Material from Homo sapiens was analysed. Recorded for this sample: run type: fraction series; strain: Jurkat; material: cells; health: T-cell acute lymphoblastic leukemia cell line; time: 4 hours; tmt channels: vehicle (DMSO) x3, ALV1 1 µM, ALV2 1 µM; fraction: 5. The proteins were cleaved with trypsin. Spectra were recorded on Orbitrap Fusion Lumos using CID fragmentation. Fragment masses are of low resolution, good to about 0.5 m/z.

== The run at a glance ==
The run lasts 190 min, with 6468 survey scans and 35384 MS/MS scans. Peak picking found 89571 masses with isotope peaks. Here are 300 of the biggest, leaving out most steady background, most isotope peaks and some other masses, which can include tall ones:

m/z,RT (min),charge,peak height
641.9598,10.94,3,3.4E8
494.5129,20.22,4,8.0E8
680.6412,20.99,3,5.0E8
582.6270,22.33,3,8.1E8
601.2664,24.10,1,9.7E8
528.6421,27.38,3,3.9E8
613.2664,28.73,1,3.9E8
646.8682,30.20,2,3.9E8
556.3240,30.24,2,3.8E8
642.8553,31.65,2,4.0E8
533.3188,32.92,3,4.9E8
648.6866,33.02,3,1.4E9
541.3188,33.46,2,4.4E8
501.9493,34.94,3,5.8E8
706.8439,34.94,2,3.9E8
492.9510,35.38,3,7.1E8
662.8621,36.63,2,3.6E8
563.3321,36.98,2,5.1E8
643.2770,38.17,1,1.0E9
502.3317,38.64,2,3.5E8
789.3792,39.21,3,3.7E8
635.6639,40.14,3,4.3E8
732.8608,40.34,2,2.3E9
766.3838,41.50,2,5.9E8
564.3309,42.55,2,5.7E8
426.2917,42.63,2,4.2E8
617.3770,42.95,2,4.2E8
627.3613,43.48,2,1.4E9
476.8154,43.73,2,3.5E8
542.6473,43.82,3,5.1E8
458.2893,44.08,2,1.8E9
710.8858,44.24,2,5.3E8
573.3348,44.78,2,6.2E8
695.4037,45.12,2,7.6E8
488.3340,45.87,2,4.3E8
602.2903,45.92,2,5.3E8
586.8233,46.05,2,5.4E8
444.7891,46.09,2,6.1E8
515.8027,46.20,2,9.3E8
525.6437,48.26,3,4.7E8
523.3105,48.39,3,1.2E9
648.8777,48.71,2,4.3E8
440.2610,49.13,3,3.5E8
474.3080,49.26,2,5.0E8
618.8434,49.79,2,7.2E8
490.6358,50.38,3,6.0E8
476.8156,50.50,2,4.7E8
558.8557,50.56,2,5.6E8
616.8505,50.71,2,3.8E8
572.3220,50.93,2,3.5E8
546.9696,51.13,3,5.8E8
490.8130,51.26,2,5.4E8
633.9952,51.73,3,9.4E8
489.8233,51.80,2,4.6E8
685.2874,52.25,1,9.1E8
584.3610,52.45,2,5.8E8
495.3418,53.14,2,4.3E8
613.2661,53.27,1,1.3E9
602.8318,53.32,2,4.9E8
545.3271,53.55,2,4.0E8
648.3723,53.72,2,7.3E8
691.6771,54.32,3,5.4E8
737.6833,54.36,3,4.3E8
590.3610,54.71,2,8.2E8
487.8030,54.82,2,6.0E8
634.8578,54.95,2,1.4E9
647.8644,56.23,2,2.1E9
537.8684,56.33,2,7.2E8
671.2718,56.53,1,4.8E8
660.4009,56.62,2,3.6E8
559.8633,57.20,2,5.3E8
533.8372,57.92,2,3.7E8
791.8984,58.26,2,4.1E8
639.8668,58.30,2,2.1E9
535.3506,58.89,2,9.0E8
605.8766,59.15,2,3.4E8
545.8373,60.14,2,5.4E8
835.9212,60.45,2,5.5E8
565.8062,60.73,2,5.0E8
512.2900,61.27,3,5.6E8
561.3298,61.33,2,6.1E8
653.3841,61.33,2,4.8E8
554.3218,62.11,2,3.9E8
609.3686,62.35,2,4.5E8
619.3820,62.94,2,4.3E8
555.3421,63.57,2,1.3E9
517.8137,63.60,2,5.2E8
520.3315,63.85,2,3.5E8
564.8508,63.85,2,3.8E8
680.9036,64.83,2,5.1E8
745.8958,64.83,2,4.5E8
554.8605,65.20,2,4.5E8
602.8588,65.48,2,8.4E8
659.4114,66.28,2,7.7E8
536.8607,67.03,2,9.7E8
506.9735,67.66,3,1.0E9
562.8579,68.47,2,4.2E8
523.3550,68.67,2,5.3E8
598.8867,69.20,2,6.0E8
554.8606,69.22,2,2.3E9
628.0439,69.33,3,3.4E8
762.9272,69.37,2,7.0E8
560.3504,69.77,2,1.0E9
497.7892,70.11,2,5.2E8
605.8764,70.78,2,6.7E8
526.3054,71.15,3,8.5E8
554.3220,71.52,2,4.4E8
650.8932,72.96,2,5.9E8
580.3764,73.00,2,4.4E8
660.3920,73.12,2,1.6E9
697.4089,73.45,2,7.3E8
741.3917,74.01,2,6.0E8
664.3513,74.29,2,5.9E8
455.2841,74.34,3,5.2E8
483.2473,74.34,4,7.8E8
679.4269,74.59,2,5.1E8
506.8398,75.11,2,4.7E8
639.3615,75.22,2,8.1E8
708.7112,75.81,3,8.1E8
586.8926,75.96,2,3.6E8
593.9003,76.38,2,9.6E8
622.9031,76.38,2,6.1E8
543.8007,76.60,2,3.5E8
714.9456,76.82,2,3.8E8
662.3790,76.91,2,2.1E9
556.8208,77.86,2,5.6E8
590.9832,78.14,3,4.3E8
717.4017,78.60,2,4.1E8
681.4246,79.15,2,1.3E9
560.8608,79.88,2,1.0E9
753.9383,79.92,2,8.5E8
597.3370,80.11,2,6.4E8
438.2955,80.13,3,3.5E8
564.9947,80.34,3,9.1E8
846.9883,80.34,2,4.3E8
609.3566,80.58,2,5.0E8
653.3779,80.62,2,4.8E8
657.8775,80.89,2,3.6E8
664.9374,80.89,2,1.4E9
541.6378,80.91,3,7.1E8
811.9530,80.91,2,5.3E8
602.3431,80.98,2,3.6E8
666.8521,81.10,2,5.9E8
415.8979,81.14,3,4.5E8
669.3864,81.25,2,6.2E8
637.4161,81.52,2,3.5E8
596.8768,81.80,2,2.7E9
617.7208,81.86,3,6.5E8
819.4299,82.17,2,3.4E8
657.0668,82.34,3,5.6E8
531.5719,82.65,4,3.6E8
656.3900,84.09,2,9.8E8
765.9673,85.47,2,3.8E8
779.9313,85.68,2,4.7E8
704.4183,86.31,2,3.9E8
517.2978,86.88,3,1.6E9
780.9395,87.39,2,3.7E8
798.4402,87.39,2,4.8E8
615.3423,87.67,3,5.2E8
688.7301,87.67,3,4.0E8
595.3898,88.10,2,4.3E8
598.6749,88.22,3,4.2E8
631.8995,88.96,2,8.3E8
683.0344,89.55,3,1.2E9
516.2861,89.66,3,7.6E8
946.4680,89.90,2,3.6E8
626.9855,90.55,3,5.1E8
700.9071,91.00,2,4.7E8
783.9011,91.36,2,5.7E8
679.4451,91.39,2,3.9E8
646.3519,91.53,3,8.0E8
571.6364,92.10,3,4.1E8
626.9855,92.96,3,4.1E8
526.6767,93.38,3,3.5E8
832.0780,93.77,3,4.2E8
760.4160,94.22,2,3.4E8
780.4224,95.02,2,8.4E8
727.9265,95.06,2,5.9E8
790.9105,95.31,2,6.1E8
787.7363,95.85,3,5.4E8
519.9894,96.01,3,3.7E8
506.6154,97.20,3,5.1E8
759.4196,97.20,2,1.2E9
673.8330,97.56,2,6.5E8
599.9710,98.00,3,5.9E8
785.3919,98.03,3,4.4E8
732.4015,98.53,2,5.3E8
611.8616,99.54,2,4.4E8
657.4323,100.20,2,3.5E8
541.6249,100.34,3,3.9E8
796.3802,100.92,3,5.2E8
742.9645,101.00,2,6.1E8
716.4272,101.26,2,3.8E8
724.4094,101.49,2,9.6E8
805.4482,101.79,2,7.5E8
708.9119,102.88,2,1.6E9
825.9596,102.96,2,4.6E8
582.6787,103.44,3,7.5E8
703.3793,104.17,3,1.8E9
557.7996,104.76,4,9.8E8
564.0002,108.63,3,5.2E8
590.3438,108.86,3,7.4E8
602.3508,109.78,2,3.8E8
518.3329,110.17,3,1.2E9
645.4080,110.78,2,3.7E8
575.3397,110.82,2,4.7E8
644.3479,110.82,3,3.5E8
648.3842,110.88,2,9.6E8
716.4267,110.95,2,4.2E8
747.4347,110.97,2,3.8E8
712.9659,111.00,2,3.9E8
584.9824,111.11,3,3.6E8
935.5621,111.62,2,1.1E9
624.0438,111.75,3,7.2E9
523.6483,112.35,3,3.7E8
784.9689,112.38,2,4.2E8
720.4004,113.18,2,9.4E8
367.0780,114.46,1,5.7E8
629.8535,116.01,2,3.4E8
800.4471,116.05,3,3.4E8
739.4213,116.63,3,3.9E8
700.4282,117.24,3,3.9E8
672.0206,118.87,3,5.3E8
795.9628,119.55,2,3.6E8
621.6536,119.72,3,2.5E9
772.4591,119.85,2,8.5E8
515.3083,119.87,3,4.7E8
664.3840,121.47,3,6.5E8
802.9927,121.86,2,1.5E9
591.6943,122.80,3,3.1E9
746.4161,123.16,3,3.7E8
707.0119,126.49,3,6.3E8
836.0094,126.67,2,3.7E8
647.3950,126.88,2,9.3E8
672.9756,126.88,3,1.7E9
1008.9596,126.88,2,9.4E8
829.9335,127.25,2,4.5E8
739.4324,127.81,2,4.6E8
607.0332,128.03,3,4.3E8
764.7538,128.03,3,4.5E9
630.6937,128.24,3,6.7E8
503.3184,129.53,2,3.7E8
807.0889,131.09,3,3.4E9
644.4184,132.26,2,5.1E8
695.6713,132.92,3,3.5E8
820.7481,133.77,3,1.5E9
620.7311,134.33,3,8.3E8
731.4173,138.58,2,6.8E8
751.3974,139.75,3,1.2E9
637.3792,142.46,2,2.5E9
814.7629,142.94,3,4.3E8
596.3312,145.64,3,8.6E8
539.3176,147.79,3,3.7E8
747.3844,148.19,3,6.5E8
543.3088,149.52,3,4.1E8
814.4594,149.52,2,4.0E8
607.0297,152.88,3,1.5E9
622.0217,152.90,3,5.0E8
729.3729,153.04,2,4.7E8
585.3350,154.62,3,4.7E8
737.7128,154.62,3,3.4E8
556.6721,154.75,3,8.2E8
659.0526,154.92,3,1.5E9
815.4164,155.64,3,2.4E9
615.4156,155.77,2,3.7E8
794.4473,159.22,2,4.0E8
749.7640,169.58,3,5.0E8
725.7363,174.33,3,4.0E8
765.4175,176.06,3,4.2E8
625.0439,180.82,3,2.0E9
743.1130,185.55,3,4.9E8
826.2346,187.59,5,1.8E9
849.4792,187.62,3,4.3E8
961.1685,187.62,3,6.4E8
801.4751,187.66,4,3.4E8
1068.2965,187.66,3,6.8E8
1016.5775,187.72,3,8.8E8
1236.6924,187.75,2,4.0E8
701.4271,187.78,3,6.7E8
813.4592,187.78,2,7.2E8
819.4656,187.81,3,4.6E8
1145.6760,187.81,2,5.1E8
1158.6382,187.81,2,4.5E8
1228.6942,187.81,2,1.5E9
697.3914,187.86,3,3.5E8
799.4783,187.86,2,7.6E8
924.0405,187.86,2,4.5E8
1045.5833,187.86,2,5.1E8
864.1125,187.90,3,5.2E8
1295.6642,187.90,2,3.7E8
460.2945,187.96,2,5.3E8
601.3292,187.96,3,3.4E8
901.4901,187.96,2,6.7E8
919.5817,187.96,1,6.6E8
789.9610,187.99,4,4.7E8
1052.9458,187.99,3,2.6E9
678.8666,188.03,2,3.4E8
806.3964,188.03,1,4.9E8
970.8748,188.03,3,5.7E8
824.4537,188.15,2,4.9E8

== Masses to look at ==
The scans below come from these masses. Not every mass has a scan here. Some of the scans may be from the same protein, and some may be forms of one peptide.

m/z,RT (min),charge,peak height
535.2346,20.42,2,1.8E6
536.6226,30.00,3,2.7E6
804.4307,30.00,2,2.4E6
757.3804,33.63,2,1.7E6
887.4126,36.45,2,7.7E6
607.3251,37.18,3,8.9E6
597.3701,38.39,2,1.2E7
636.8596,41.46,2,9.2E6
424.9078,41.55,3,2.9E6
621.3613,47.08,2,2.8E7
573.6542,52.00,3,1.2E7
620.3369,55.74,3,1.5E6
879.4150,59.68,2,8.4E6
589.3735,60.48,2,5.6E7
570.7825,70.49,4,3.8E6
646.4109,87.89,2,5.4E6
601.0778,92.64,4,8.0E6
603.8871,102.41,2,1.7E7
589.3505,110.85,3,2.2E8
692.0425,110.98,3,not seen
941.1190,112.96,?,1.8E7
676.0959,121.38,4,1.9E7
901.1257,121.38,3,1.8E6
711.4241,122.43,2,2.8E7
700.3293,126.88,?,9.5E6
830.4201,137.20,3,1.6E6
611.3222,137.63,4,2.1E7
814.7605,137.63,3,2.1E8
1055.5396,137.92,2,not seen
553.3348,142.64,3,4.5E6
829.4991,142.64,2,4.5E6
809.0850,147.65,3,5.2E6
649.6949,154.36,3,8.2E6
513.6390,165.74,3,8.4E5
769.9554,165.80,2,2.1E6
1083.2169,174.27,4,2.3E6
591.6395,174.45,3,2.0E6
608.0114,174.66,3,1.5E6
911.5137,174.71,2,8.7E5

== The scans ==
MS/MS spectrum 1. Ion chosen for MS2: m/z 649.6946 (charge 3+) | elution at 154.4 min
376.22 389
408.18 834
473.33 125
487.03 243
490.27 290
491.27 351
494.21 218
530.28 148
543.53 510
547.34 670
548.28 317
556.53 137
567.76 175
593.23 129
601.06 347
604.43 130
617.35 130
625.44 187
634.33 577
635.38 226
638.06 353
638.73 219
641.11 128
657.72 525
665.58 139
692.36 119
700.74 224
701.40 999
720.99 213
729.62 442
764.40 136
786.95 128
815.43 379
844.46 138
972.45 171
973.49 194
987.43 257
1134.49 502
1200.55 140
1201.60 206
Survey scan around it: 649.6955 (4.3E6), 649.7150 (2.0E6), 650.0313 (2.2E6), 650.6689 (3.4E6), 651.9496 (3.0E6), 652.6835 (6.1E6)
Interpreted peaks: y1 +K[+229.1629] 376.22, y2 +N 490.27, y3 +G 547.34, y4 +S 634.33, b6 972.45, b6(2+) 487.03, b7(2+) +I 543.53, b8 +D 1200.55, b8(2+) 601.06, b9(2+) +L 657.72, b10(2+) +S 700.74, b11(2+) +G 729.62, y2-17 473.33, y3-17 530.28, y6-18 844.46, a5 815.43, y9(2+) or y4-17 617.35, y3 13C 548.28, y4 13C 635.38
Best match: [+229.1629]-LEELEEIDLSGNK[+229.1629] (prob. 0.99)
Source protein: PH domain leucine-rich repeat-containing protein phosphatase 1 (PHLPP1, O60346)

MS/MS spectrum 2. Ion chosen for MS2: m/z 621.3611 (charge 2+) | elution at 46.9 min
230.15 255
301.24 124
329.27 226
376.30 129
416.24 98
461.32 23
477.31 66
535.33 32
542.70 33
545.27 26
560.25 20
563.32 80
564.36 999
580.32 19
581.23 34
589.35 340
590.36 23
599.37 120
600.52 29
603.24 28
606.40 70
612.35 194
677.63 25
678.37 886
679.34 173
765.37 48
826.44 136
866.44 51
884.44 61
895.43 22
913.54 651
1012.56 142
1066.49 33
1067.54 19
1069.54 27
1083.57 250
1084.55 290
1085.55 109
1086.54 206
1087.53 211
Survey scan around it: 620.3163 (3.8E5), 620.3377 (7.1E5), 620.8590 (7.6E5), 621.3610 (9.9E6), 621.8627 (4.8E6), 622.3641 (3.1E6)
Interpreted peaks: y1 +K[+229.1629] 376.30, y2 +T 477.31, y3 +S 564.36, y4 +D 679.34, y5 +F 826.44, y6 +S 913.54, b1 +[+229.1629]-V 329.27, b2 +S 416.24, b3 +F 563.32, b4 +D 678.37, b5 +S 765.37, b6 +T 866.44, y6-18 895.43, b3-18 545.27, a1 301.24, a3 535.33, precursor-18(2+) 612.35
Best match: [+229.1629]-VSFDSTK[+229.1629] (prob. 0.99)
Source protein: A-kinase anchor protein 17A (AKAP17A, Q02040)

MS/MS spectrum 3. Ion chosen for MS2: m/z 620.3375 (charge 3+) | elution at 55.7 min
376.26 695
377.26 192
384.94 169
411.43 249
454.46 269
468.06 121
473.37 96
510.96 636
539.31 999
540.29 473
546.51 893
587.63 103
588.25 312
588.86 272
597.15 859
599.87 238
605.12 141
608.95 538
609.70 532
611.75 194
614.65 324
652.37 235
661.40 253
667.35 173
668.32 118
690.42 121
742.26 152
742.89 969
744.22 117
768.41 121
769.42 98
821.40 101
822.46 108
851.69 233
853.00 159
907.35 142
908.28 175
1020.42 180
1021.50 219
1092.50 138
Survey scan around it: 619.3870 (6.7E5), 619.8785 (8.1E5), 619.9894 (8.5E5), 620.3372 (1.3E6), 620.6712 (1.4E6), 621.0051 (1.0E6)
Interpreted peaks: y1 +K[+229.1629] 376.26, y2 +Y 539.31, y3 +Q 667.35, y4 +T 768.41, y4(2+) 384.94, b4 744.22, b5 +Y 907.35, b5(2+) 454.46, b6 +I 1020.42, b6(2+) 510.96, b7(2+) +A 546.51, b8(2+) +T 597.15, y5-17 822.46, y5-18(2+) 411.43, a3 588.25, precursor-18(3+) 614.65, y1 13C 377.26, y2 13C 540.29
Best match: [+229.1629]-EQEQYIATQYK[+229.1629] (prob. 0.99)
Source protein: Coiled-coil domain-containing protein 18 (CCDC18, Q5T9S5)

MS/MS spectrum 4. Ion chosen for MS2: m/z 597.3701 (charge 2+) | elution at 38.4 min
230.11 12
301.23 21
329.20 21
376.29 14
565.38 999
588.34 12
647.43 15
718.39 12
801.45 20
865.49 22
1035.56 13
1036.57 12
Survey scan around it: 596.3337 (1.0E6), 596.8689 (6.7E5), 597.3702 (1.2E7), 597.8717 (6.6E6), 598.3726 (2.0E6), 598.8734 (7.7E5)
Interpreted peaks: y1 +K[+229.1629] 376.29, y4 +GTL 647.43, y6 +M[+15.9949]A 865.49, b1 +[+229.1629]-V 329.20, b6-17 801.45, a1 301.23
Best match: [+229.1629]-VM[+15.9949]AGTLK[+229.1629] (prob. 0.90)
Source protein: Pescadillo homolog (PES1, O00541)

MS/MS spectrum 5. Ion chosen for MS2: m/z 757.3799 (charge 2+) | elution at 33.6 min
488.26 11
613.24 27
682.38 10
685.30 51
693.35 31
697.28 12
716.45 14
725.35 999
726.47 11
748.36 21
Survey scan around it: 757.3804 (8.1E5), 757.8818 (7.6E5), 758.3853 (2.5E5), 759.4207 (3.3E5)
Interpreted peaks: precursor-18(2+) 748.36
Best match: [+229.1629]-EEM[+15.9949]AASAYLQR (prob. 0.60)
Source protein: Junction-mediating and -regulatory protein (JMY, Q8N9B5), if the peptide is right

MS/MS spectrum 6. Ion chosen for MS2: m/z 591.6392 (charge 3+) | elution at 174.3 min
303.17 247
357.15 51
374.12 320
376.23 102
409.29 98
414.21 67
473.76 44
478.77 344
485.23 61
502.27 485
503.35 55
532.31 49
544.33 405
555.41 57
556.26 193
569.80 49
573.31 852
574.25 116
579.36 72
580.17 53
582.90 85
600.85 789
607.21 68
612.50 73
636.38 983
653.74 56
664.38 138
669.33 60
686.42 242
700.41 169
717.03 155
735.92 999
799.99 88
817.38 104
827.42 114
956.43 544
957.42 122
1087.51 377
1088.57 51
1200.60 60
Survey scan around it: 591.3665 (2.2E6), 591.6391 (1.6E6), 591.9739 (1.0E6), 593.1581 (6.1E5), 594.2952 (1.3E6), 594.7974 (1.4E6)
Interpreted peaks: y2 +QR 303.17, y3 +A 374.12, y4 +Q 502.27, y5 +A 573.31, y6 +L 686.42, y7 +M 817.38, y7(2+) 409.29, y8(2+) +E 473.76, b3 +[+229.1629]-FMV 607.21, b4 +G 664.38, b5 +Y 827.42, b5(2+) 414.21, b6 +E 956.43, b6(2+) 478.77, b7 +M 1087.51, b7(2+) 544.33, b8 +L 1200.60, b8(2+) 600.85, b9(2+) +A 636.38, b10(2+) +Q 700.41, b11(2+) +A 735.92, b12(2+) +Q 799.99, y3-17 357.15, y4-17 485.23, y5-17 556.26, y6-17 669.33, a3 579.36, y4 13C 503.35, y5 13C 574.25, b6 13C 957.42, b7 13C 1088.57
Best match: [+229.1629]-FMVGYEMLAQAQR (prob. 0.99)
Source protein: Galactose-1-phosphate uridylyltransferase (GALT, P07902)

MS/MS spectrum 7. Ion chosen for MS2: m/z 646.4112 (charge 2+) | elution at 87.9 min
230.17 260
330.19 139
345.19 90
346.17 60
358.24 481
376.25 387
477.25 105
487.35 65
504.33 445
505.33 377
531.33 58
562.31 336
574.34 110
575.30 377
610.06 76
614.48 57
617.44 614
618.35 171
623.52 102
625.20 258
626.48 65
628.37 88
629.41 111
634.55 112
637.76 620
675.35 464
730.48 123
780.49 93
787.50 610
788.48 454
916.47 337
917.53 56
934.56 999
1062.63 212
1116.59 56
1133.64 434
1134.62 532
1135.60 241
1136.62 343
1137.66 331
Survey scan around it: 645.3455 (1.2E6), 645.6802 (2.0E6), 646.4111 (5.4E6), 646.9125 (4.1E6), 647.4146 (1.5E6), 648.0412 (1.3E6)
Interpreted peaks: y1 +K[+229.1629] 376.25, y2 +Q 504.33, y3 +I 617.44, y4 +I 730.48, y5 +G 787.50, y6 +F 934.56, b1 +[+229.1629]-Q 358.24, b3 +FG 562.31, b4 +I 675.35, b6 +IQ 916.47, a1 330.19, a2 477.25, precursor-18(2+) 637.76, y3 13C 618.35
Best match: [+229.1629]-QFGIIQK[+229.1629] (prob. 0.99)
Source protein: A-kinase anchor protein 8-like (AKAP8L, Q9ULX6)

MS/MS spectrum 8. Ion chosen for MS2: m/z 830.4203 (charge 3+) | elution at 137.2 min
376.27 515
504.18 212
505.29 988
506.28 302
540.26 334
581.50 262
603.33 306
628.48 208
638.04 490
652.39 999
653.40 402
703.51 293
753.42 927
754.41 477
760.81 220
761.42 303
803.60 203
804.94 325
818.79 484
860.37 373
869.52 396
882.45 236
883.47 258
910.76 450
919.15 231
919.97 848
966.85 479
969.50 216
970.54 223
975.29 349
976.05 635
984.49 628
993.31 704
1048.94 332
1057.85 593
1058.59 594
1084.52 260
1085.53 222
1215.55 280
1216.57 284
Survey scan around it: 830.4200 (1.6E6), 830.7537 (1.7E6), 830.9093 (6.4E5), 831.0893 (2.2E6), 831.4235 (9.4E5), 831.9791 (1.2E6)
Interpreted peaks: y1 +K[+229.1629] 376.27, y2 +E 505.29, y3 +F 652.39, y4 +T 753.42, y5 +E 882.45, y6 +S 969.50, y7 +D 1084.52, y8 +M 1215.55, y15(2+) 975.29, b5 540.26, b11(2+) 581.50, b12(2+) +I 638.04, b13(2+) +M 703.51, b14(2+) +D 760.81, b18(2+) 993.31, b19(2+) +E 1057.85, y2 13C 506.28, y3 13C 653.40, y4 13C 754.41, y7 13C 1085.53
Best match: TTTHVPPELGQIMDSETFEK[+229.1629] (prob. 0.99)
Source protein: CAAX prenyl protease 1 homolog (ZMPSTE24, O75844)

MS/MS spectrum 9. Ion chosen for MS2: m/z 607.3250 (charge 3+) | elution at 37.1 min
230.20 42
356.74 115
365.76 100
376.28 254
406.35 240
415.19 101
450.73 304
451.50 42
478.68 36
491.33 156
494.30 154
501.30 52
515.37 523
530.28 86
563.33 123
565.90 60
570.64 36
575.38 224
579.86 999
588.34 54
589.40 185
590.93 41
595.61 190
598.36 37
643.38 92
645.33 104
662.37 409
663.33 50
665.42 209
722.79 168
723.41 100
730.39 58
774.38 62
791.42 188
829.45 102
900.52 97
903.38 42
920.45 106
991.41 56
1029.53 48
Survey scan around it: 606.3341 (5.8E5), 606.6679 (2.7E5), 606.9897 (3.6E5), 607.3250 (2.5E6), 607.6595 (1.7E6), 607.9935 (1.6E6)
Interpreted peaks: y1 +K[+229.1629] 376.28, y2 +D 491.33, y4 +GN 662.37, y5 +E 791.42, y6 +E 920.45, y7 +A 991.41, y9(2+) +SV 589.40, b2 +[+229.1629]-YH 530.28, b3 +I 643.38, b4 +S 730.39, b4(2+) 365.76, b5 +V 829.45, b5(2+) 415.19, b6 +A 900.52, b6(2+) 450.73, b7 +E 1029.53, b7(2+) 515.37, b8(2+) +E 579.86, b10(2+) +GN 665.42, b11(2+) +D 722.79, y3-17 588.34, y4-17 645.33, y5-17 774.38, y6-17 903.38, y4 13C 663.33
Best match: [+229.1629]-YHISVAEEGNDK[+229.1629] (prob. 0.99)
Source protein: Intermembrane lipid transfer protein VPS13A (VPS13A, Q96RL7)

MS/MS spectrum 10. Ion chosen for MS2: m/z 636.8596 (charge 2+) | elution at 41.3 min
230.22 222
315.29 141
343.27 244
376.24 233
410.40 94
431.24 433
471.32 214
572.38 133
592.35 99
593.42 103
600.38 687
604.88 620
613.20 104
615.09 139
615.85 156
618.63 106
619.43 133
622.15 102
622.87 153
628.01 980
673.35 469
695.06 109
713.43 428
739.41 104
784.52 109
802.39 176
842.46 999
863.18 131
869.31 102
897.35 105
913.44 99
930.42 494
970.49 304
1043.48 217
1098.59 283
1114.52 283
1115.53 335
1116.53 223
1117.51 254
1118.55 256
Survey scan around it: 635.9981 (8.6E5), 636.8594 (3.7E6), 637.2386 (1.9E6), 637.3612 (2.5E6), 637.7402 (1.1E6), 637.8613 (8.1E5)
Interpreted peaks: y3 +QQR 431.24, y5 +LE 673.35, y6 +E 802.39, y7 +Q 930.42, b1 +[+229.1629]-L 343.27, b2 +Q 471.32, b3 +E 600.38, b4 +L 713.43, b5 +E 842.46, b6 +Q 970.49, b7 +Q 1098.59, y7-17 913.44, a1 315.29, a3 572.38, precursor-18(2+) 628.01
Best match: [+229.1629]-LQELEQQR (prob. 0.99)
Source protein: A-kinase anchor protein 17A (AKAP17A, Q02040)

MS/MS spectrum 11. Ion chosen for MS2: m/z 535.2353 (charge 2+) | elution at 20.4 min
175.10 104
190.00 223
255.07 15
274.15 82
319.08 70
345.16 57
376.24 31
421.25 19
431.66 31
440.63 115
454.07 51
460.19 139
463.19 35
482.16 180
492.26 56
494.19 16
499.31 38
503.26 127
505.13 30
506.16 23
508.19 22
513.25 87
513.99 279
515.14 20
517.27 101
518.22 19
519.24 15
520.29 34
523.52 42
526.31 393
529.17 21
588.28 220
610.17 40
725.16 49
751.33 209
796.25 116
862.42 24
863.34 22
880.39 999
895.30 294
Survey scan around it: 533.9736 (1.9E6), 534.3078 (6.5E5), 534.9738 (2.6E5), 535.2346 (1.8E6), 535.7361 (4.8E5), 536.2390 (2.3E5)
Interpreted peaks: y1 +R 175.10, y2 +V 274.15, y3 +A 345.16, y4 +D 460.19, y5 +Q 588.28, y6 +Y 751.33, y6(2+) 376.24, y7 +E 880.39, y7(2+) 440.63, b1 +[+42.0106]-M[+15.9949] 190.00, b2 +E 319.08, b3 +Y 482.16, b4 +Q 610.17, b5 +D 725.16, b6 +A 796.25, b7 +V 895.30, y7-18 862.42, y7-18(2+) 431.66, a3 454.07, precursor-18(2+) 526.31
Best match: [+42.0106]-M[+15.9949]EYQDAVR (prob. 0.99)
Source protein: Folylpolyglutamate synthase, mitochondrial (FPGS, Q05932)

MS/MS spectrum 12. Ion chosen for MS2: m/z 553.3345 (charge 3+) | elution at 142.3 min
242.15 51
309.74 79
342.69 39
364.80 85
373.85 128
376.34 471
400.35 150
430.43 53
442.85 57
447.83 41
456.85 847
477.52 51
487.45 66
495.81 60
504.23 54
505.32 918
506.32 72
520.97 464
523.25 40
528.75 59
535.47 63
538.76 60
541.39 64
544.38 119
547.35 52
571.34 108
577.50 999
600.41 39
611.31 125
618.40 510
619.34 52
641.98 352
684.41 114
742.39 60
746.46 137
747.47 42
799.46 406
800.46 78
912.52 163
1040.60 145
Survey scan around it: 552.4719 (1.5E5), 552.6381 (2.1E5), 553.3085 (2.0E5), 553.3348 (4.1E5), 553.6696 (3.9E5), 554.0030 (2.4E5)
Interpreted peaks: y1 +K[+229.1629] 376.34, y2 +E 505.32, y3 +L 618.40, y3(2+) 309.74, y4 +Q 746.46, y4(2+) 373.85, y5(2+) +I 430.43, y7(2+) +LD 544.38, b3 +[+229.1629]-NNI 571.34, b4 +L 684.41, b5 +D 799.46, b5(2+) 400.35, b6 +I 912.52, b6(2+) 456.85, b7 +Q 1040.60, b7(2+) 520.97, b8(2+) +L 577.50, b9(2+) +E 641.98, y3-18 600.41, y7-18(2+) 535.47, b6-18(2+) 447.83, precursor-18(3+) 547.35, y2 13C 506.32, y3 13C 619.34, y4 13C 747.47, b5 13C 800.46
Best match: [+229.1629]-NNILDIQLEK[+229.1629] (prob. 0.99)
Source protein: Coiled-coil domain-containing protein 152 (CCDC152, Q4G0S7)

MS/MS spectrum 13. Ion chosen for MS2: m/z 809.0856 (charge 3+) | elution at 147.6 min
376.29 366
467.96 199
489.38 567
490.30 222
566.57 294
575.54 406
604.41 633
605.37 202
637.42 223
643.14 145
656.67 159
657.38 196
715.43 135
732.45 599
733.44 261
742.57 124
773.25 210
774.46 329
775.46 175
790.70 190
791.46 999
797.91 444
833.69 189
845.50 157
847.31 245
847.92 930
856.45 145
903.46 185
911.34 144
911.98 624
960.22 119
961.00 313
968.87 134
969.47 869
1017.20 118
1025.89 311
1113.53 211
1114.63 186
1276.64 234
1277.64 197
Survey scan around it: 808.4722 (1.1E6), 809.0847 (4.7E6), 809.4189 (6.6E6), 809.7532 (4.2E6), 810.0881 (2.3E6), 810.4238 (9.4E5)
Interpreted peaks: y1 +K[+229.1629] 376.29, y2 +L 489.38, y3 +D 604.41, y4 +Q 732.45, y5 +L 845.50, y8 +NGN[-17.0265] 1113.53, y9 +Y 1276.64, b3 +[+229.1629]-LFF 637.42, b4 +H 774.46, b5(2+) +C[+57.0215] 467.96, b7(2+) +SQ 575.54, b8(2+) +Y 656.67, b10(2+) +NG 742.57, b11(2+) +N[-17.0265] 790.70, b12(2+) +L 847.31, b13(2+) +Q 911.34, b15(2+) +DL 1025.89, y4-17 715.43, b14(2+) or y14(2+) 968.87, y3 13C 605.37, y4 13C 733.44, b4 13C 775.46, y8 13C 1114.63, y9 13C 1277.64
Best match: [+229.1629]-LFFHC[+57.0215]SQYNGN[-17.0265]LQDLK[+229.1629] (prob. 0.45); [+229.1629]-LFFHC[+57.0215]SQYN[-17.0265]GNLQDLK[+229.1629] (prob. 0.30)
Source protein: Cold shock domain-containing protein E1 (CSDE1, O75534), if the peptide is right

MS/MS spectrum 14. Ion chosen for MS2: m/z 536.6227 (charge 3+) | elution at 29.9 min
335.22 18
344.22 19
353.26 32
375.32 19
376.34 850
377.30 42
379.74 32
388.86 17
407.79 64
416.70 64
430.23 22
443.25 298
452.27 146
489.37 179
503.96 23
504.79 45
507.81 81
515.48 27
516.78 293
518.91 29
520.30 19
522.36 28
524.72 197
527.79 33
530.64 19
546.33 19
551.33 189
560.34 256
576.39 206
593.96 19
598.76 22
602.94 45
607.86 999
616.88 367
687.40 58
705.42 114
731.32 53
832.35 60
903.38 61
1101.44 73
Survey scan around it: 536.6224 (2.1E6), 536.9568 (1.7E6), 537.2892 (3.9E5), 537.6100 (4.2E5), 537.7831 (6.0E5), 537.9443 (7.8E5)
Interpreted peaks: y1 +K[+229.1629] 376.34, y2 +I 489.37, y3 +S 576.39, y4 +E 705.42, y4(2+) 353.26, b4 731.32, b5 +T 832.35, b5(2+) 416.70, b6 +A 903.38, b6(2+) 452.27, b7(2+) +E 516.78, b8(2+) +S 560.34, b9(2+) +I 616.88, y4-18 687.40, y5-18(2+) 379.74, y6-18(2+) 430.23, b5-18(2+) 407.79, b6-18(2+) 443.25, b7-18(2+) 507.81, b8-18 1101.44, b8-18(2+) 551.33, b9-18(2+) 607.86, y1 13C 377.30
Best match: [+229.1629]-DEEQTAESIK[+229.1629] (prob. 0.99)
Source protein: DNA replication licensing factor MCM6 (MCM6, Q14566)

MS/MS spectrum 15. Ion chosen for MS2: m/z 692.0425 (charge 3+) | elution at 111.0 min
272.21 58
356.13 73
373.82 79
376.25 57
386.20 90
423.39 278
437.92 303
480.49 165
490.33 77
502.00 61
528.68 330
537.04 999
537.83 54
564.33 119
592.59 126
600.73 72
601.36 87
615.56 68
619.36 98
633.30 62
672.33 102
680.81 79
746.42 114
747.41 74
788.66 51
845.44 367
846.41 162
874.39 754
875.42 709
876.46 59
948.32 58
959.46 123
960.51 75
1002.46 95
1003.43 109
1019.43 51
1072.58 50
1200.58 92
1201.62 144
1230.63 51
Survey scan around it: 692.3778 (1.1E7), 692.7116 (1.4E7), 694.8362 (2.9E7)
Interpreted peaks: y2 +PR 272.21, y3 +N 386.20, y7 874.39, y7(2+) 437.92, y8 +Q 1002.46, y8(2+) 502.00, y10(2+) +NL 615.56, b4 633.30, b5 +L 746.42, b6 +V 845.44, b6(2+) 423.39, b7 +N 959.46, b7(2+) 480.49, b8 +L 1072.58, b8(2+) 537.04, b9 +Q 1200.58, b9(2+) 600.73, b12(2+) +PDY 788.66, b6 13C 846.41, b7 13C 960.51
Best match: [+229.1629]-STSQLVNLQPDYINPR (prob. 0.99)
Source protein: Constitutive coactivator of peroxisome proliferator-activated receptor gamma (FAM120B, Q96EK7)

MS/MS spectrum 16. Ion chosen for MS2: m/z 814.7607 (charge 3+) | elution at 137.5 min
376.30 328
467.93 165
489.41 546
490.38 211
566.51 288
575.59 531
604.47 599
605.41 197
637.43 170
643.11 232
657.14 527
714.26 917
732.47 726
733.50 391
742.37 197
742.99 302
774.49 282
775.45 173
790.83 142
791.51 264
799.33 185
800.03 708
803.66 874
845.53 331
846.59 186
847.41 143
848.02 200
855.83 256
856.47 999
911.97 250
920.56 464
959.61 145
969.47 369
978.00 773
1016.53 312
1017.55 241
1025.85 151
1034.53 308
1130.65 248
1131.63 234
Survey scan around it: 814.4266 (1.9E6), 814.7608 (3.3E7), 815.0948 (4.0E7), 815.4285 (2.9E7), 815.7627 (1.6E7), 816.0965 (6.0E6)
Interpreted peaks: y1 +K[+229.1629] 376.30, y2 +L 489.41, y3 +D 604.47, y4 +Q 732.47, y5 +L 845.53, y6 +N 959.61, y7 +G 1016.53, y8 +N 1130.65, b3 +[+229.1629]-LFF 637.43, b4 +H 774.49, b5(2+) +C[+57.0215] 467.93, b7(2+) +SQ 575.59, b8(2+) +Y 657.14, b9(2+) +N 714.26, b10(2+) +G 742.37, b11(2+) +N 799.33, b12(2+) +L 855.83, y3 13C 605.41, y4 13C 733.50, b4 13C 775.45, y5 13C 846.59, y7 13C 1017.55
Best match: [+229.1629]-LFFHC[+57.0215]SQYNGNLQDLK[+229.1629] (prob. 0.99)
Source protein: Cold shock domain-containing protein E1 (CSDE1, O75534)

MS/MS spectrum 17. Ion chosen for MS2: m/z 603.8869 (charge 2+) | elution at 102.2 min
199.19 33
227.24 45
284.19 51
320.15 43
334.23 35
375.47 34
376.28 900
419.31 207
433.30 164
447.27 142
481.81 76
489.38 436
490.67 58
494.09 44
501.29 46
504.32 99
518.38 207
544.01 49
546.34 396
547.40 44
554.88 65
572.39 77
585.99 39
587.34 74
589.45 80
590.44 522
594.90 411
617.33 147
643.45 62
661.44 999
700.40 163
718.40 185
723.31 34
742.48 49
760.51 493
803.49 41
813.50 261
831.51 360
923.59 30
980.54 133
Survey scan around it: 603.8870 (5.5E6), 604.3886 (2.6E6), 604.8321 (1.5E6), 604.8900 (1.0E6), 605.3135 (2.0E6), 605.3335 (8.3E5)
Interpreted peaks: y1 +K[+229.1629] 376.28, y2 +L 489.38, y3 +T 590.44, y4 +A 661.44, y5 +V 760.51, y6 +Y 923.59, y7 +G 980.54, b2 +LL 227.24, b3 +G 284.19, b4 +Y 447.27, b5 +V 546.34, b6 +A 617.33, b7 +T 718.40, b8 +L 831.51, y3-18 572.39, y4-18 643.45, y5-18 742.48, y7-18(2+) 481.81, b7-18 700.40, b8-18 813.50, a2 199.19, a4 419.31, a5 518.38, a6 589.45, a8 803.49, precursor-18(2+) 594.90
Best match: LLGYVATLK[+229.1629] (prob. 0.99)
Source protein: Cold shock domain-containing protein E1 (CSDE1, O75534)

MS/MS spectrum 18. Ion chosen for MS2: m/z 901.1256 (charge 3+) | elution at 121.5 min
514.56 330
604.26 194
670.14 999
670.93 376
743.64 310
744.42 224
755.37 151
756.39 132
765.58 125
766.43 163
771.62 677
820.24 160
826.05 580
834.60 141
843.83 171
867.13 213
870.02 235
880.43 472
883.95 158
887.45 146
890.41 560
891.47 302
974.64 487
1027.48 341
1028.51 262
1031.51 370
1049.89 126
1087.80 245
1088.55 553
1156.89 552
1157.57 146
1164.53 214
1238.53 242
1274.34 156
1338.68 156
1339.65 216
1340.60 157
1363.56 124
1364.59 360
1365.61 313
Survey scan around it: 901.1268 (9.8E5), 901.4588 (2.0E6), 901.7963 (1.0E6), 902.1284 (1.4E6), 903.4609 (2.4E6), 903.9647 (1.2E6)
Interpreted peaks: y3 +EVK[+229.1629] 604.26, y6 +GND 890.41, y7 +H 1027.48, y7(2+) 514.56, y10 +PTI 1338.68, y10(2+) 670.14, y11(2+) +F 743.64, y13(2+) +SL 843.83, y17(2+) 1087.80, b6 755.37, b11 1363.56, b18(2+) 1049.89, y13-18(2+) 834.60, a7 887.45, y6 13C 891.47, y7 13C 1028.51
Best match: NLYHNLC[+57.0215]TSLFPTIHGNDEVK[+229.1629] (prob. 0.90)
Source protein: DNA replication licensing factor MCM6 (MCM6, Q14566)

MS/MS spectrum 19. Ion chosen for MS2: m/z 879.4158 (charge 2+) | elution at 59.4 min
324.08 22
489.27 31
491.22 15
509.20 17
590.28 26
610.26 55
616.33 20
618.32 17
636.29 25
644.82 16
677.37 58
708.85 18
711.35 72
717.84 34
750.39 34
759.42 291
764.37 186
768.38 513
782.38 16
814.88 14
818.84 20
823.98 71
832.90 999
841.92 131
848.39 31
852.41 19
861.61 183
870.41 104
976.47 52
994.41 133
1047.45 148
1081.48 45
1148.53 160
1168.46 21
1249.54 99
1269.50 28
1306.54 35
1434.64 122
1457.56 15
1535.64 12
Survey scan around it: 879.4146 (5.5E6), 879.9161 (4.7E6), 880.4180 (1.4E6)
Interpreted peaks: y3 +TFG 324.08, y5 +GQ 509.20, y6 +T 610.26, y7 +T 711.35, y8 +A 782.38, y10 +PD 994.41, y11 +S 1081.48, y12 +S 1168.46, y13 +T 1269.50, y15 +GM 1457.56, b3 +[+229.1629]-AGM 489.27, b4 +T 590.28, b5 +S 677.37, b6 +S 764.37, b7 +P 861.61, b9 +DA 1047.45, b10 +T 1148.53, b11 +T 1249.54, b12 +G 1306.54, b13 +Q 1434.64, b14 +T 1535.64, y5-18 491.22, precursor-18(2+) 870.41
Best match: [+229.1629]-AGMTSSPDATTGQTFG (prob. 0.99)
Source protein: Zinc finger protein 148 (ZNF148, Q9UQR1)

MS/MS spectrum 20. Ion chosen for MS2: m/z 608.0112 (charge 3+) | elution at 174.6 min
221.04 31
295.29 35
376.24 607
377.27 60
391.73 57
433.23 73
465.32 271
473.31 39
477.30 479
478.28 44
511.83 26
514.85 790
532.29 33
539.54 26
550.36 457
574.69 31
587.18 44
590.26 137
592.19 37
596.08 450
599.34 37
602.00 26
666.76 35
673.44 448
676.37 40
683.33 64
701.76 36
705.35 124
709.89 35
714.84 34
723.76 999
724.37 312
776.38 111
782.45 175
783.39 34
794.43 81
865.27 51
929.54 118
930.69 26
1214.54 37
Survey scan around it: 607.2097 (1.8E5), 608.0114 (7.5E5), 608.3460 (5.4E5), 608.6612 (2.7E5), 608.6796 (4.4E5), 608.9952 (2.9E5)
Interpreted peaks: y1 +K[+229.1629] 376.24, y2 +T 477.30, y5 +ADM 794.43, b4 683.33, b5 +V 782.45, b5(2+) 391.73, b6 +F 929.54, b6(2+) 465.32, b7(2+) +V 514.85, b8(2+) +A 550.36, b9 +D 1214.54, b10(2+) +M 673.44, b11(2+) +T 723.76, y3-18 590.26, y4-18 705.35, y5-18 776.38, y7-18(2+) 511.83, b11-18(2+) 714.84, precursor-18(3+) 602.00, y1 13C 377.27, y2 13C 478.28, b5 13C 783.39, b6 13C 930.69
Best match: [+229.1629]-NPEIVFVADMTK[+229.1629] (prob. 0.99)
Source protein: Intermembrane lipid transfer protein VPS13A (VPS13A, Q96RL7)

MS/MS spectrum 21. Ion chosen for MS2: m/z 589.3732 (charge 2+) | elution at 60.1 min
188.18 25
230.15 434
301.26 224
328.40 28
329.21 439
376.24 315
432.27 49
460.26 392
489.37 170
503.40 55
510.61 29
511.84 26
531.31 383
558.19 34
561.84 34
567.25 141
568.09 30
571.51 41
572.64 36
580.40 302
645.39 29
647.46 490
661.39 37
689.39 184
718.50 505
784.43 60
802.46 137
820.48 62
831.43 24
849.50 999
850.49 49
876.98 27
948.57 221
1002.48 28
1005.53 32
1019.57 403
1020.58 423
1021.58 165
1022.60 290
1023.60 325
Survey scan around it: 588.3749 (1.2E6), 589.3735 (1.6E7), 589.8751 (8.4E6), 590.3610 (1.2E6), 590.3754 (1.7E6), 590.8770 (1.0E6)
Compared with scan 4, this peptide measures about 15.99 Da lighter. The peaks in common include scan 4's b1, y1 and y4. Moved by the same mass: that scan's y6 to 849.50.
Interpreted peaks: y1 +K[+229.1629] 376.24, y2 +L 489.37, y4 +GT 647.46, y5 +A 718.50, y6 +M 849.50, b1 +[+229.1629]-V 329.21, b2 +M 460.26, b3 +A 531.31, b5 +GT 689.39, b6 +L 802.46, y6-18 831.43, b6-18 784.43, a1 301.26, a2 432.27, a3 503.40, a5 661.39, precursor-18(2+) 580.40, y6 13C 850.49
Best match: [+229.1629]-VMAGTLK[+229.1629] (prob. 0.98)
Source protein: Pescadillo homolog (PES1, O00541)

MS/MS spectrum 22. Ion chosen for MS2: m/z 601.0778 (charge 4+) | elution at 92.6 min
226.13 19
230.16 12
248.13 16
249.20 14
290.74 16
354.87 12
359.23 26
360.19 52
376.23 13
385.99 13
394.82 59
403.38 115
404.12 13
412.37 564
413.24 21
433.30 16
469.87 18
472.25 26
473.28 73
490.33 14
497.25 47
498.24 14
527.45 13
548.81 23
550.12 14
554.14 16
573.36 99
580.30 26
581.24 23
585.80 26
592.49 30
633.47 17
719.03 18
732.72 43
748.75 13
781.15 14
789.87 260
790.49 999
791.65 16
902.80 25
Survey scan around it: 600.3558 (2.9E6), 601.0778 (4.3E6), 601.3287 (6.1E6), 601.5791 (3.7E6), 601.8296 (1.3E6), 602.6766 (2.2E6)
Interpreted peaks: no assignments
Best match: unassigned

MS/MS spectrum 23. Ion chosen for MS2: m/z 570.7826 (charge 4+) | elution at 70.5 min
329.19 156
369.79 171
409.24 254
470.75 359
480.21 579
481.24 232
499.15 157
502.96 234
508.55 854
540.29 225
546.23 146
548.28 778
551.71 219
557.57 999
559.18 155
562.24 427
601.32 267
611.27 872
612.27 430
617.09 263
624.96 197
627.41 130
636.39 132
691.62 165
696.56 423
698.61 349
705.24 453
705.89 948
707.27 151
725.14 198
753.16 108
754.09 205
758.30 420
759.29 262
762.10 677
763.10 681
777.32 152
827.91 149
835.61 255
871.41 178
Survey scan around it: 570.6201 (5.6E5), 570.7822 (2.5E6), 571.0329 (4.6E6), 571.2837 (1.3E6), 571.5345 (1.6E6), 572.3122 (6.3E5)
Interpreted peaks: y3 +YAR 409.24, y4 +A 480.21, y5 +M 611.27, y6 +F 758.30, y7 +L 871.41, y9(2+) +SH 548.28, y10(2+) +H 617.09, y11(2+) +Y 698.61, y12(2+) +E 763.10, b1 +[+229.1629]-V 329.19, b3 +PN 540.29, b4 +S 627.41, b10(2+) 705.24, b10(3+) 470.75, b11(2+) +L 762.10, b12(2+) +F 835.61, b12(3+) 557.57, y4 13C 481.24, y5 13C 612.27, y6 13C 759.29
Best match: [+229.1629]-VPNSEEYHSHLFMAYAR (prob. 0.99)
Source protein: N-alpha-acetyltransferase 25, NatB auxiliary subunit (NAA25, Q14CX7)

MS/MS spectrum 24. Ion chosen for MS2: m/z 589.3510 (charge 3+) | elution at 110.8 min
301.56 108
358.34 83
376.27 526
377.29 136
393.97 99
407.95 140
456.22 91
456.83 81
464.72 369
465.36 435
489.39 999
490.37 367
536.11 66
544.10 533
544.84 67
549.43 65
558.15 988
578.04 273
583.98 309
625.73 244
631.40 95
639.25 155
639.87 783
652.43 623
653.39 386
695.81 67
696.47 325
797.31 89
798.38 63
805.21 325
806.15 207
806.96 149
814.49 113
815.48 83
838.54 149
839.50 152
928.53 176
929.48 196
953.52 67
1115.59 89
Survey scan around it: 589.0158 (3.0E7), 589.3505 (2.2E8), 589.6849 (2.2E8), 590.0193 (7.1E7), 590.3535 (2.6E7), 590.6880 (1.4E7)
Interpreted peaks: y1 +K[+229.1629] 376.27, y2 +L 489.39, y3 +Y 652.43, y4 +W 838.54, b3(2+) +[+229.1629]-RSE 301.56, b5 +LV 814.49, b5(2+) 407.95, b6 +N 928.53, b6(2+) 464.72, b7(2+) +W 558.15, b8(2+) +Y 639.25, b9(2+) +L 695.81, y1 13C 377.29, y2 13C 490.37
Best match: [+229.1629]-RSELVNWYLK[+229.1629] (prob. 0.99)
Source protein: DNA replication licensing factor MCM6 (MCM6, Q14566)

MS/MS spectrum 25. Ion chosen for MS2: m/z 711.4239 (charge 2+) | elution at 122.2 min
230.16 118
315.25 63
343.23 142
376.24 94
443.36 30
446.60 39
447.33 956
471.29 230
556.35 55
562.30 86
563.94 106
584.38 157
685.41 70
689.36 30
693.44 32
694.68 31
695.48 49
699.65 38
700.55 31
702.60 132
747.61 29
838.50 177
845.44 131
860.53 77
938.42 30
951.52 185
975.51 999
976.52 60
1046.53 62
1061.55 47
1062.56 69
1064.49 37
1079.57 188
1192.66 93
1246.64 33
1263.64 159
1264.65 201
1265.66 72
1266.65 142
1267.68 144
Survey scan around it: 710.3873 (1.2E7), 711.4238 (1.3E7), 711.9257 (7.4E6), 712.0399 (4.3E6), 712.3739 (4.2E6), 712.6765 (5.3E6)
Interpreted peaks: y1 +K[+229.1629] 376.24, y2 +A 447.33, y3 +D 562.30, y5 +EF 838.50, y6 +L 951.52, y7 +Q 1079.57, b1 +[+229.1629]-L 343.23, b2 +Q 471.29, b3 +L 584.38, b5 +EF 860.53, b6 +D 975.51, b7 +A 1046.53, y7-18 1061.55, y7-17 1062.56, b4-18 695.48, a1 315.25, a2 443.36, a3 556.35, a4 685.41, precursor-18(2+) 702.60, b6 13C 976.52
Best match: [+229.1629]-LQLEFDAK[+229.1629] (prob. 0.99)
Source protein: Coiled-coil domain-containing protein 152 (CCDC152, Q4G0S7)

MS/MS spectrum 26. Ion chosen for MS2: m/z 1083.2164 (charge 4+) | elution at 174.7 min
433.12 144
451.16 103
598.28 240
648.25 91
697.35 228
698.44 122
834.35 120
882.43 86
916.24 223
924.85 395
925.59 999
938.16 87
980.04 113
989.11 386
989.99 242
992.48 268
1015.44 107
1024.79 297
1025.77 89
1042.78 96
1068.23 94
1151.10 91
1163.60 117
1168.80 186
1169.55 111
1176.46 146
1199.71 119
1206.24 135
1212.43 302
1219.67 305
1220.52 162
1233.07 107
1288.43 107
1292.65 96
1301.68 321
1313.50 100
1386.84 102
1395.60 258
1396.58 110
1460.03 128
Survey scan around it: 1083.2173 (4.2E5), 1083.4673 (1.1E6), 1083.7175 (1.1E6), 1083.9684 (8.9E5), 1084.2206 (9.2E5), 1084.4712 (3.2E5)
Interpreted peaks: y6 648.25, y7 +W 834.35, y9 +GT 992.48, y11 +GY 1212.43, y16(2+) 924.85, y17(2+) +Q 989.11, y19(2+) +SA 1068.23, y21(2+) +DT 1176.46, y22(2+) +S 1219.67, b4 451.16, b5 +F 598.28, b6 +V 697.35, b8 +QG 882.43, b4-18 433.12, b6 13C 698.44
Best match: [+42.0106]-SYTGFVQGSETTLQSTYSDTSAQPTC[+57.0215]DYGYGTWNSGTNR (prob. 0.90)
Source protein: A-kinase anchor protein 8-like (AKAP8L, Q9ULX6)

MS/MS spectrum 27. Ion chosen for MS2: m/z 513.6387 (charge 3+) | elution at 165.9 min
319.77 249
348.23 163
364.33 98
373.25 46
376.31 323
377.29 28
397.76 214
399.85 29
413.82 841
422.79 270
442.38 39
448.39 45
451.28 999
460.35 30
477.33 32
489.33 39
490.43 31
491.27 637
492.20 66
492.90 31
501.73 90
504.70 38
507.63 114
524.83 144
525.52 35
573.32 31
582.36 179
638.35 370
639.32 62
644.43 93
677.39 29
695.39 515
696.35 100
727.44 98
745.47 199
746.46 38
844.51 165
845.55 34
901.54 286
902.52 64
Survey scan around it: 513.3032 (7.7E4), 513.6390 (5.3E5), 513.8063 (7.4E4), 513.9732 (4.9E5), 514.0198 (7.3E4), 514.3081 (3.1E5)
Interpreted peaks: y1 +K[+229.1629] 376.31, y2 +D 491.27, y3 +F 638.35, y3(2+) 319.77, y4 +G 695.39, y4(2+) 348.23, y5(2+) +V 397.76, y6(2+) +T 448.39, y7(2+) +L 504.70, b4 644.43, b5 +T 745.47, b5(2+) 373.25, b6 +V 844.51, b6(2+) 422.79, b7 +G 901.54, b7(2+) 451.28, b9(2+) +FD 582.36, y4-18 677.39, b5-18 727.44, b5-18(2+) 364.33, b6-18(2+) 413.82, b7-18(2+) 442.38, b9-18(2+) 573.32, precursor-18(3+) 507.63, y1 13C 377.29, y2 13C 492.20, y3 13C 639.32, y4 13C 696.35, b5 13C 746.46, b6 13C 845.55, b7 13C 902.52
Best match: [+229.1629]-MIGLTVGFDK[+229.1629] (prob. 0.99)
Source protein: Intermembrane lipid transfer protein VPS13A (VPS13A, Q96RL7)

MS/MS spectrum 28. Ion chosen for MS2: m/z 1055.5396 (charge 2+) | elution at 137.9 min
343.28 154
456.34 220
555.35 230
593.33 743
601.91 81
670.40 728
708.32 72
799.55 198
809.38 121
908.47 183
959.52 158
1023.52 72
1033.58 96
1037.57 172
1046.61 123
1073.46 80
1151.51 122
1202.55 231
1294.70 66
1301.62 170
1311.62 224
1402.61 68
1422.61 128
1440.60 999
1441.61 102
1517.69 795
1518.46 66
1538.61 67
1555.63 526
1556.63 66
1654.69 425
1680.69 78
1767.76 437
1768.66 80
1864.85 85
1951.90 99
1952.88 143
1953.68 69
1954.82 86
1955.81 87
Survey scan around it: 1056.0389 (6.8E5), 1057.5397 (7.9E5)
Interpreted peaks: y5 593.33, y6 +D 708.32, y7 +T 809.38, y8 +V 908.47, y9 +E 1037.57, y10 +N 1151.51, y11 +C[+57.0215] 1311.62, y12 +E 1440.60, y13 +D 1555.63, y14 +V 1654.69, y15 +L 1767.76, b1 +[+229.1629]-I 343.28, b2 +L 456.34, b3 +V 555.35, b4 +D 670.40, b5 +E 799.55, b6 +C[+57.0215] 959.52, b7 +N 1073.46, b8 +E 1202.55, b9 +V 1301.62, b10 +T 1402.61, b11 +D 1517.69, b12 +Y 1680.69, b14 +AI 1864.85, y11-17 1294.70, y12-18 1422.61, y13-17 1538.61, precursor-18(2+) 1046.61, y12 13C 1441.61, y13 13C 1556.63, y15 13C 1768.66
Best match: [+229.1629]-ILVDEC[+57.0215]NEVTDYAIAR (prob. 0.99)
Source protein: DNA replication licensing factor MCM6 (MCM6, Q14566)

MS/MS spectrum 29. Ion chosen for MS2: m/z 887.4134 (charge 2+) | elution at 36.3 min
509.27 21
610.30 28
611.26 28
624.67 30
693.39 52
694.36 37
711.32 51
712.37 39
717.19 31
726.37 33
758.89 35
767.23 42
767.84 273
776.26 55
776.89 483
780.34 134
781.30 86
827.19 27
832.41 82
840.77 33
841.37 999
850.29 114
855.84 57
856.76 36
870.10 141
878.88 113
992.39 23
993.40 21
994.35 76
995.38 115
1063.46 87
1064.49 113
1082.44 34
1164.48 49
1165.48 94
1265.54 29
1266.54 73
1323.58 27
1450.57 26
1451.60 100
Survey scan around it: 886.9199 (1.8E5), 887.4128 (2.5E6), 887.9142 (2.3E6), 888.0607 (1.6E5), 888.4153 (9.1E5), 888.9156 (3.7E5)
Against scan 19, this peptide measures about 16.00 Da heavier. The peaks in common include that scan's y5, y6, y7 and y10. Moved by the same mass: scan 19's b6 to 780.34, b9 to 1063.46, b10 to 1164.48, b11 to 1265.54, b13 to 1450.57.
Interpreted peaks: y5 509.27, y6 +T 610.30, y7 +T 711.32, y10 +PDA 994.35, b6 780.34, b8 +PD 992.39, b9 +A 1063.46, b10 +T 1164.48, b11 +T 1265.54, b13 +GQ 1450.57, y11-17 1064.49, b6 13C 781.30
Best match: [+229.1629]-AGM[+15.9949]TSSPDATTGQTFG (prob. 0.90)
Source protein: Zinc finger protein 148 (ZNF148, Q9UQR1)

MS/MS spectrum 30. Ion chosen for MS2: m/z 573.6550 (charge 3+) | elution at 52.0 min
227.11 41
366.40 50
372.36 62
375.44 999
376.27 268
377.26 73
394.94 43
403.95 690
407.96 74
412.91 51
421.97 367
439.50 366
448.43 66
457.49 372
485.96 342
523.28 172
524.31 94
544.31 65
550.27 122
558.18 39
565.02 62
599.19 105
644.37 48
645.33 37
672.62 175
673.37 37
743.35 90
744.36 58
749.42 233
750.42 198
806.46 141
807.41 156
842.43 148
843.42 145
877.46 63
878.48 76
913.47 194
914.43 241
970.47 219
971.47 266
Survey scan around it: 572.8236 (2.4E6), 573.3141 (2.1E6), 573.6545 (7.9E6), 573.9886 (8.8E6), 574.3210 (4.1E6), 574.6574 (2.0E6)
Interpreted peaks: y1 +K[+229.1629] 376.27, y2 +F 523.28, y4 +PE 749.42, y4(2+) 375.44, y5 +G 806.46, y5(2+) 403.95, y6 +A 877.46, y6(2+) 439.50, b3 +[+229.1629]-AQE 558.18, b5 +QG 743.35, b6 +V 842.43, b6(2+) 421.97, b7 +A 913.47, b7(2+) 457.49, b8 +G 970.47, b8(2+) 485.96, b10(2+) +PE 599.19, b11(2+) +F 672.62, b6-18(2+) 412.91, b7-18(2+) 448.43, y1 13C 377.26
Best match: [+229.1629]-AQEQGVAGPEFK[+229.1629] (prob. 0.99)
Source protein: Kinesin-like protein KIF21B (KIF21B, O75037)

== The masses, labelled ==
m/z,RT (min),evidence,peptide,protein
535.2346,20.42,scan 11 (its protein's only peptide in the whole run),[+42.0106]-M[+15.9949]EYQDAVR,FPGS (rests on one peptide)
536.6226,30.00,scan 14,[+229.1629]-DEEQTAESIK[+229.1629],MCM6
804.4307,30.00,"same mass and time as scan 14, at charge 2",[+229.1629]-DEEQTAESIK[+229.1629],MCM6
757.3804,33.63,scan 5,[+229.1629]-EEM[+15.9949]AASAYLQR (uncertain),"JMY, if the peptide is right"
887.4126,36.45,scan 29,[+229.1629]-AGM[+15.9949]TSSPDATTGQTFG,ZNF148
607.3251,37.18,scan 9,[+229.1629]-YHISVAEEGNDK[+229.1629],VPS13A
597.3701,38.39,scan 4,[+229.1629]-VM[+15.9949]AGTLK[+229.1629],PES1
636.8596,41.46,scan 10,[+229.1629]-LQELEQQR,AKAP17A
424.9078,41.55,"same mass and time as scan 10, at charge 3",[+229.1629]-LQELEQQR,AKAP17A
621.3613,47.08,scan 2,[+229.1629]-VSFDSTK[+229.1629],AKAP17A
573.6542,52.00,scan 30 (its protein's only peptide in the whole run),[+229.1629]-AQEQGVAGPEFK[+229.1629],KIF21B (rests on one peptide)
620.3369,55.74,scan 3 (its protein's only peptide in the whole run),[+229.1629]-EQEQYIATQYK[+229.1629],CCDC18 (rests on one peptide)
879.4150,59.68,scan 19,[+229.1629]-AGMTSSPDATTGQTFG,ZNF148
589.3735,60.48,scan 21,[+229.1629]-VMAGTLK[+229.1629],PES1
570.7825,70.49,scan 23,[+229.1629]-VPNSEEYHSHLFMAYAR,NAA25
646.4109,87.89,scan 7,[+229.1629]-QFGIIQK[+229.1629],AKAP8L
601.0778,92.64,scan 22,unknown,-
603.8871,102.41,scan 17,LLGYVATLK[+229.1629],CSDE1
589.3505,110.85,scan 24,[+229.1629]-RSELVNWYLK[+229.1629],MCM6
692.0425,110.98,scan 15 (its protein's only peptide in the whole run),[+229.1629]-STSQLVNLQPDYINPR,FAM120B (rests on one peptide)
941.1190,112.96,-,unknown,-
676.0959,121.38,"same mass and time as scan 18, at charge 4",NLYHNLC[+57.0215]TSLFPTIHGNDEVK[+229.1629],MCM6
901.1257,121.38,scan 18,NLYHNLC[+57.0215]TSLFPTIHGNDEVK[+229.1629],MCM6
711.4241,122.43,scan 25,[+229.1629]-LQLEFDAK[+229.1629],CCDC152
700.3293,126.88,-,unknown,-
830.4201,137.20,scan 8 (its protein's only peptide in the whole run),TTTHVPPELGQIMDSETFEK[+229.1629],ZMPSTE24 (rests on one peptide)
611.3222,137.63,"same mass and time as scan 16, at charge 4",[+229.1629]-LFFHC[+57.0215]SQYNGNLQDLK[+229.1629],CSDE1
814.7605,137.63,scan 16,[+229.1629]-LFFHC[+57.0215]SQYNGNLQDLK[+229.1629],CSDE1
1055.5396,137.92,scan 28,[+229.1629]-ILVDEC[+57.0215]NEVTDYAIAR,MCM6
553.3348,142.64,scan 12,[+229.1629]-NNILDIQLEK[+229.1629],CCDC152
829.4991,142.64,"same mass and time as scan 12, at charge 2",[+229.1629]-NNILDIQLEK[+229.1629],CCDC152
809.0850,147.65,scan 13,[+229.1629]-LFFHC[+57.0215]SQYNGN[-17.0265]LQDLK[+229.1629] (only a guess),"CSDE1, if the peptide is right"
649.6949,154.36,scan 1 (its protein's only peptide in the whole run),[+229.1629]-LEELEEIDLSGNK[+229.1629],PHLPP1 (rests on one peptide)
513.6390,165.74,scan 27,[+229.1629]-MIGLTVGFDK[+229.1629],VPS13A
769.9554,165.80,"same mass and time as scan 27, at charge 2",[+229.1629]-MIGLTVGFDK[+229.1629],VPS13A
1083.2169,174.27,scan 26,[+42.0106]-SYTGFVQGSETTLQSTYSDTSAQPTC[+57.0215]DYGYGTWNSGTNR,AKAP8L
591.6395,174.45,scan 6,[+229.1629]-FMVGYEMLAQAQR,GALT
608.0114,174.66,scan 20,[+229.1629]-NPEIVFVADMTK[+229.1629],VPS13A
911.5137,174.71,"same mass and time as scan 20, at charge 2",[+229.1629]-NPEIVFVADMTK[+229.1629],VPS13A

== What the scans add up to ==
- Scans 2 and 10: 2 peptides of A-kinase anchor protein 17A (AKAP17A, Q02040). These scans cover residues 255-261 and 278-285 of its 695 residues.
- Scans 7 and 26: 2 peptides of A-kinase anchor protein 8-like (AKAP8L, Q9ULX6). These scans cover residues 2-40 and 494-500 of its 646 residues.
- Scans 9, 20 and 27: 3 peptides of Intermembrane lipid transfer protein VPS13A (VPS13A, Q96RL7). These scans cover residues 1472-1481, 1560-1571 and 2323-2334 of its 3174 residues.
- Scans 12 and 25: 2 peptides of Coiled-coil domain-containing protein 152 (CCDC152, Q4G0S7). These scans cover residues 38-47 and 183-190 of its 254 residues.
- Scans 14, 18, 24 and 28: 4 peptides of DNA replication licensing factor MCM6 (MCM6, Q14566). These scans cover residues 317-326, 345-365, 535-550 and 745-754 of its 821 residues.
- Scans 16 and 17: 2 peptides of Cold shock domain-containing protein E1 (CSDE1, O75534). These scans cover residues 49-64 and 519-527 of its 798 residues. Scan 13 may belong here too.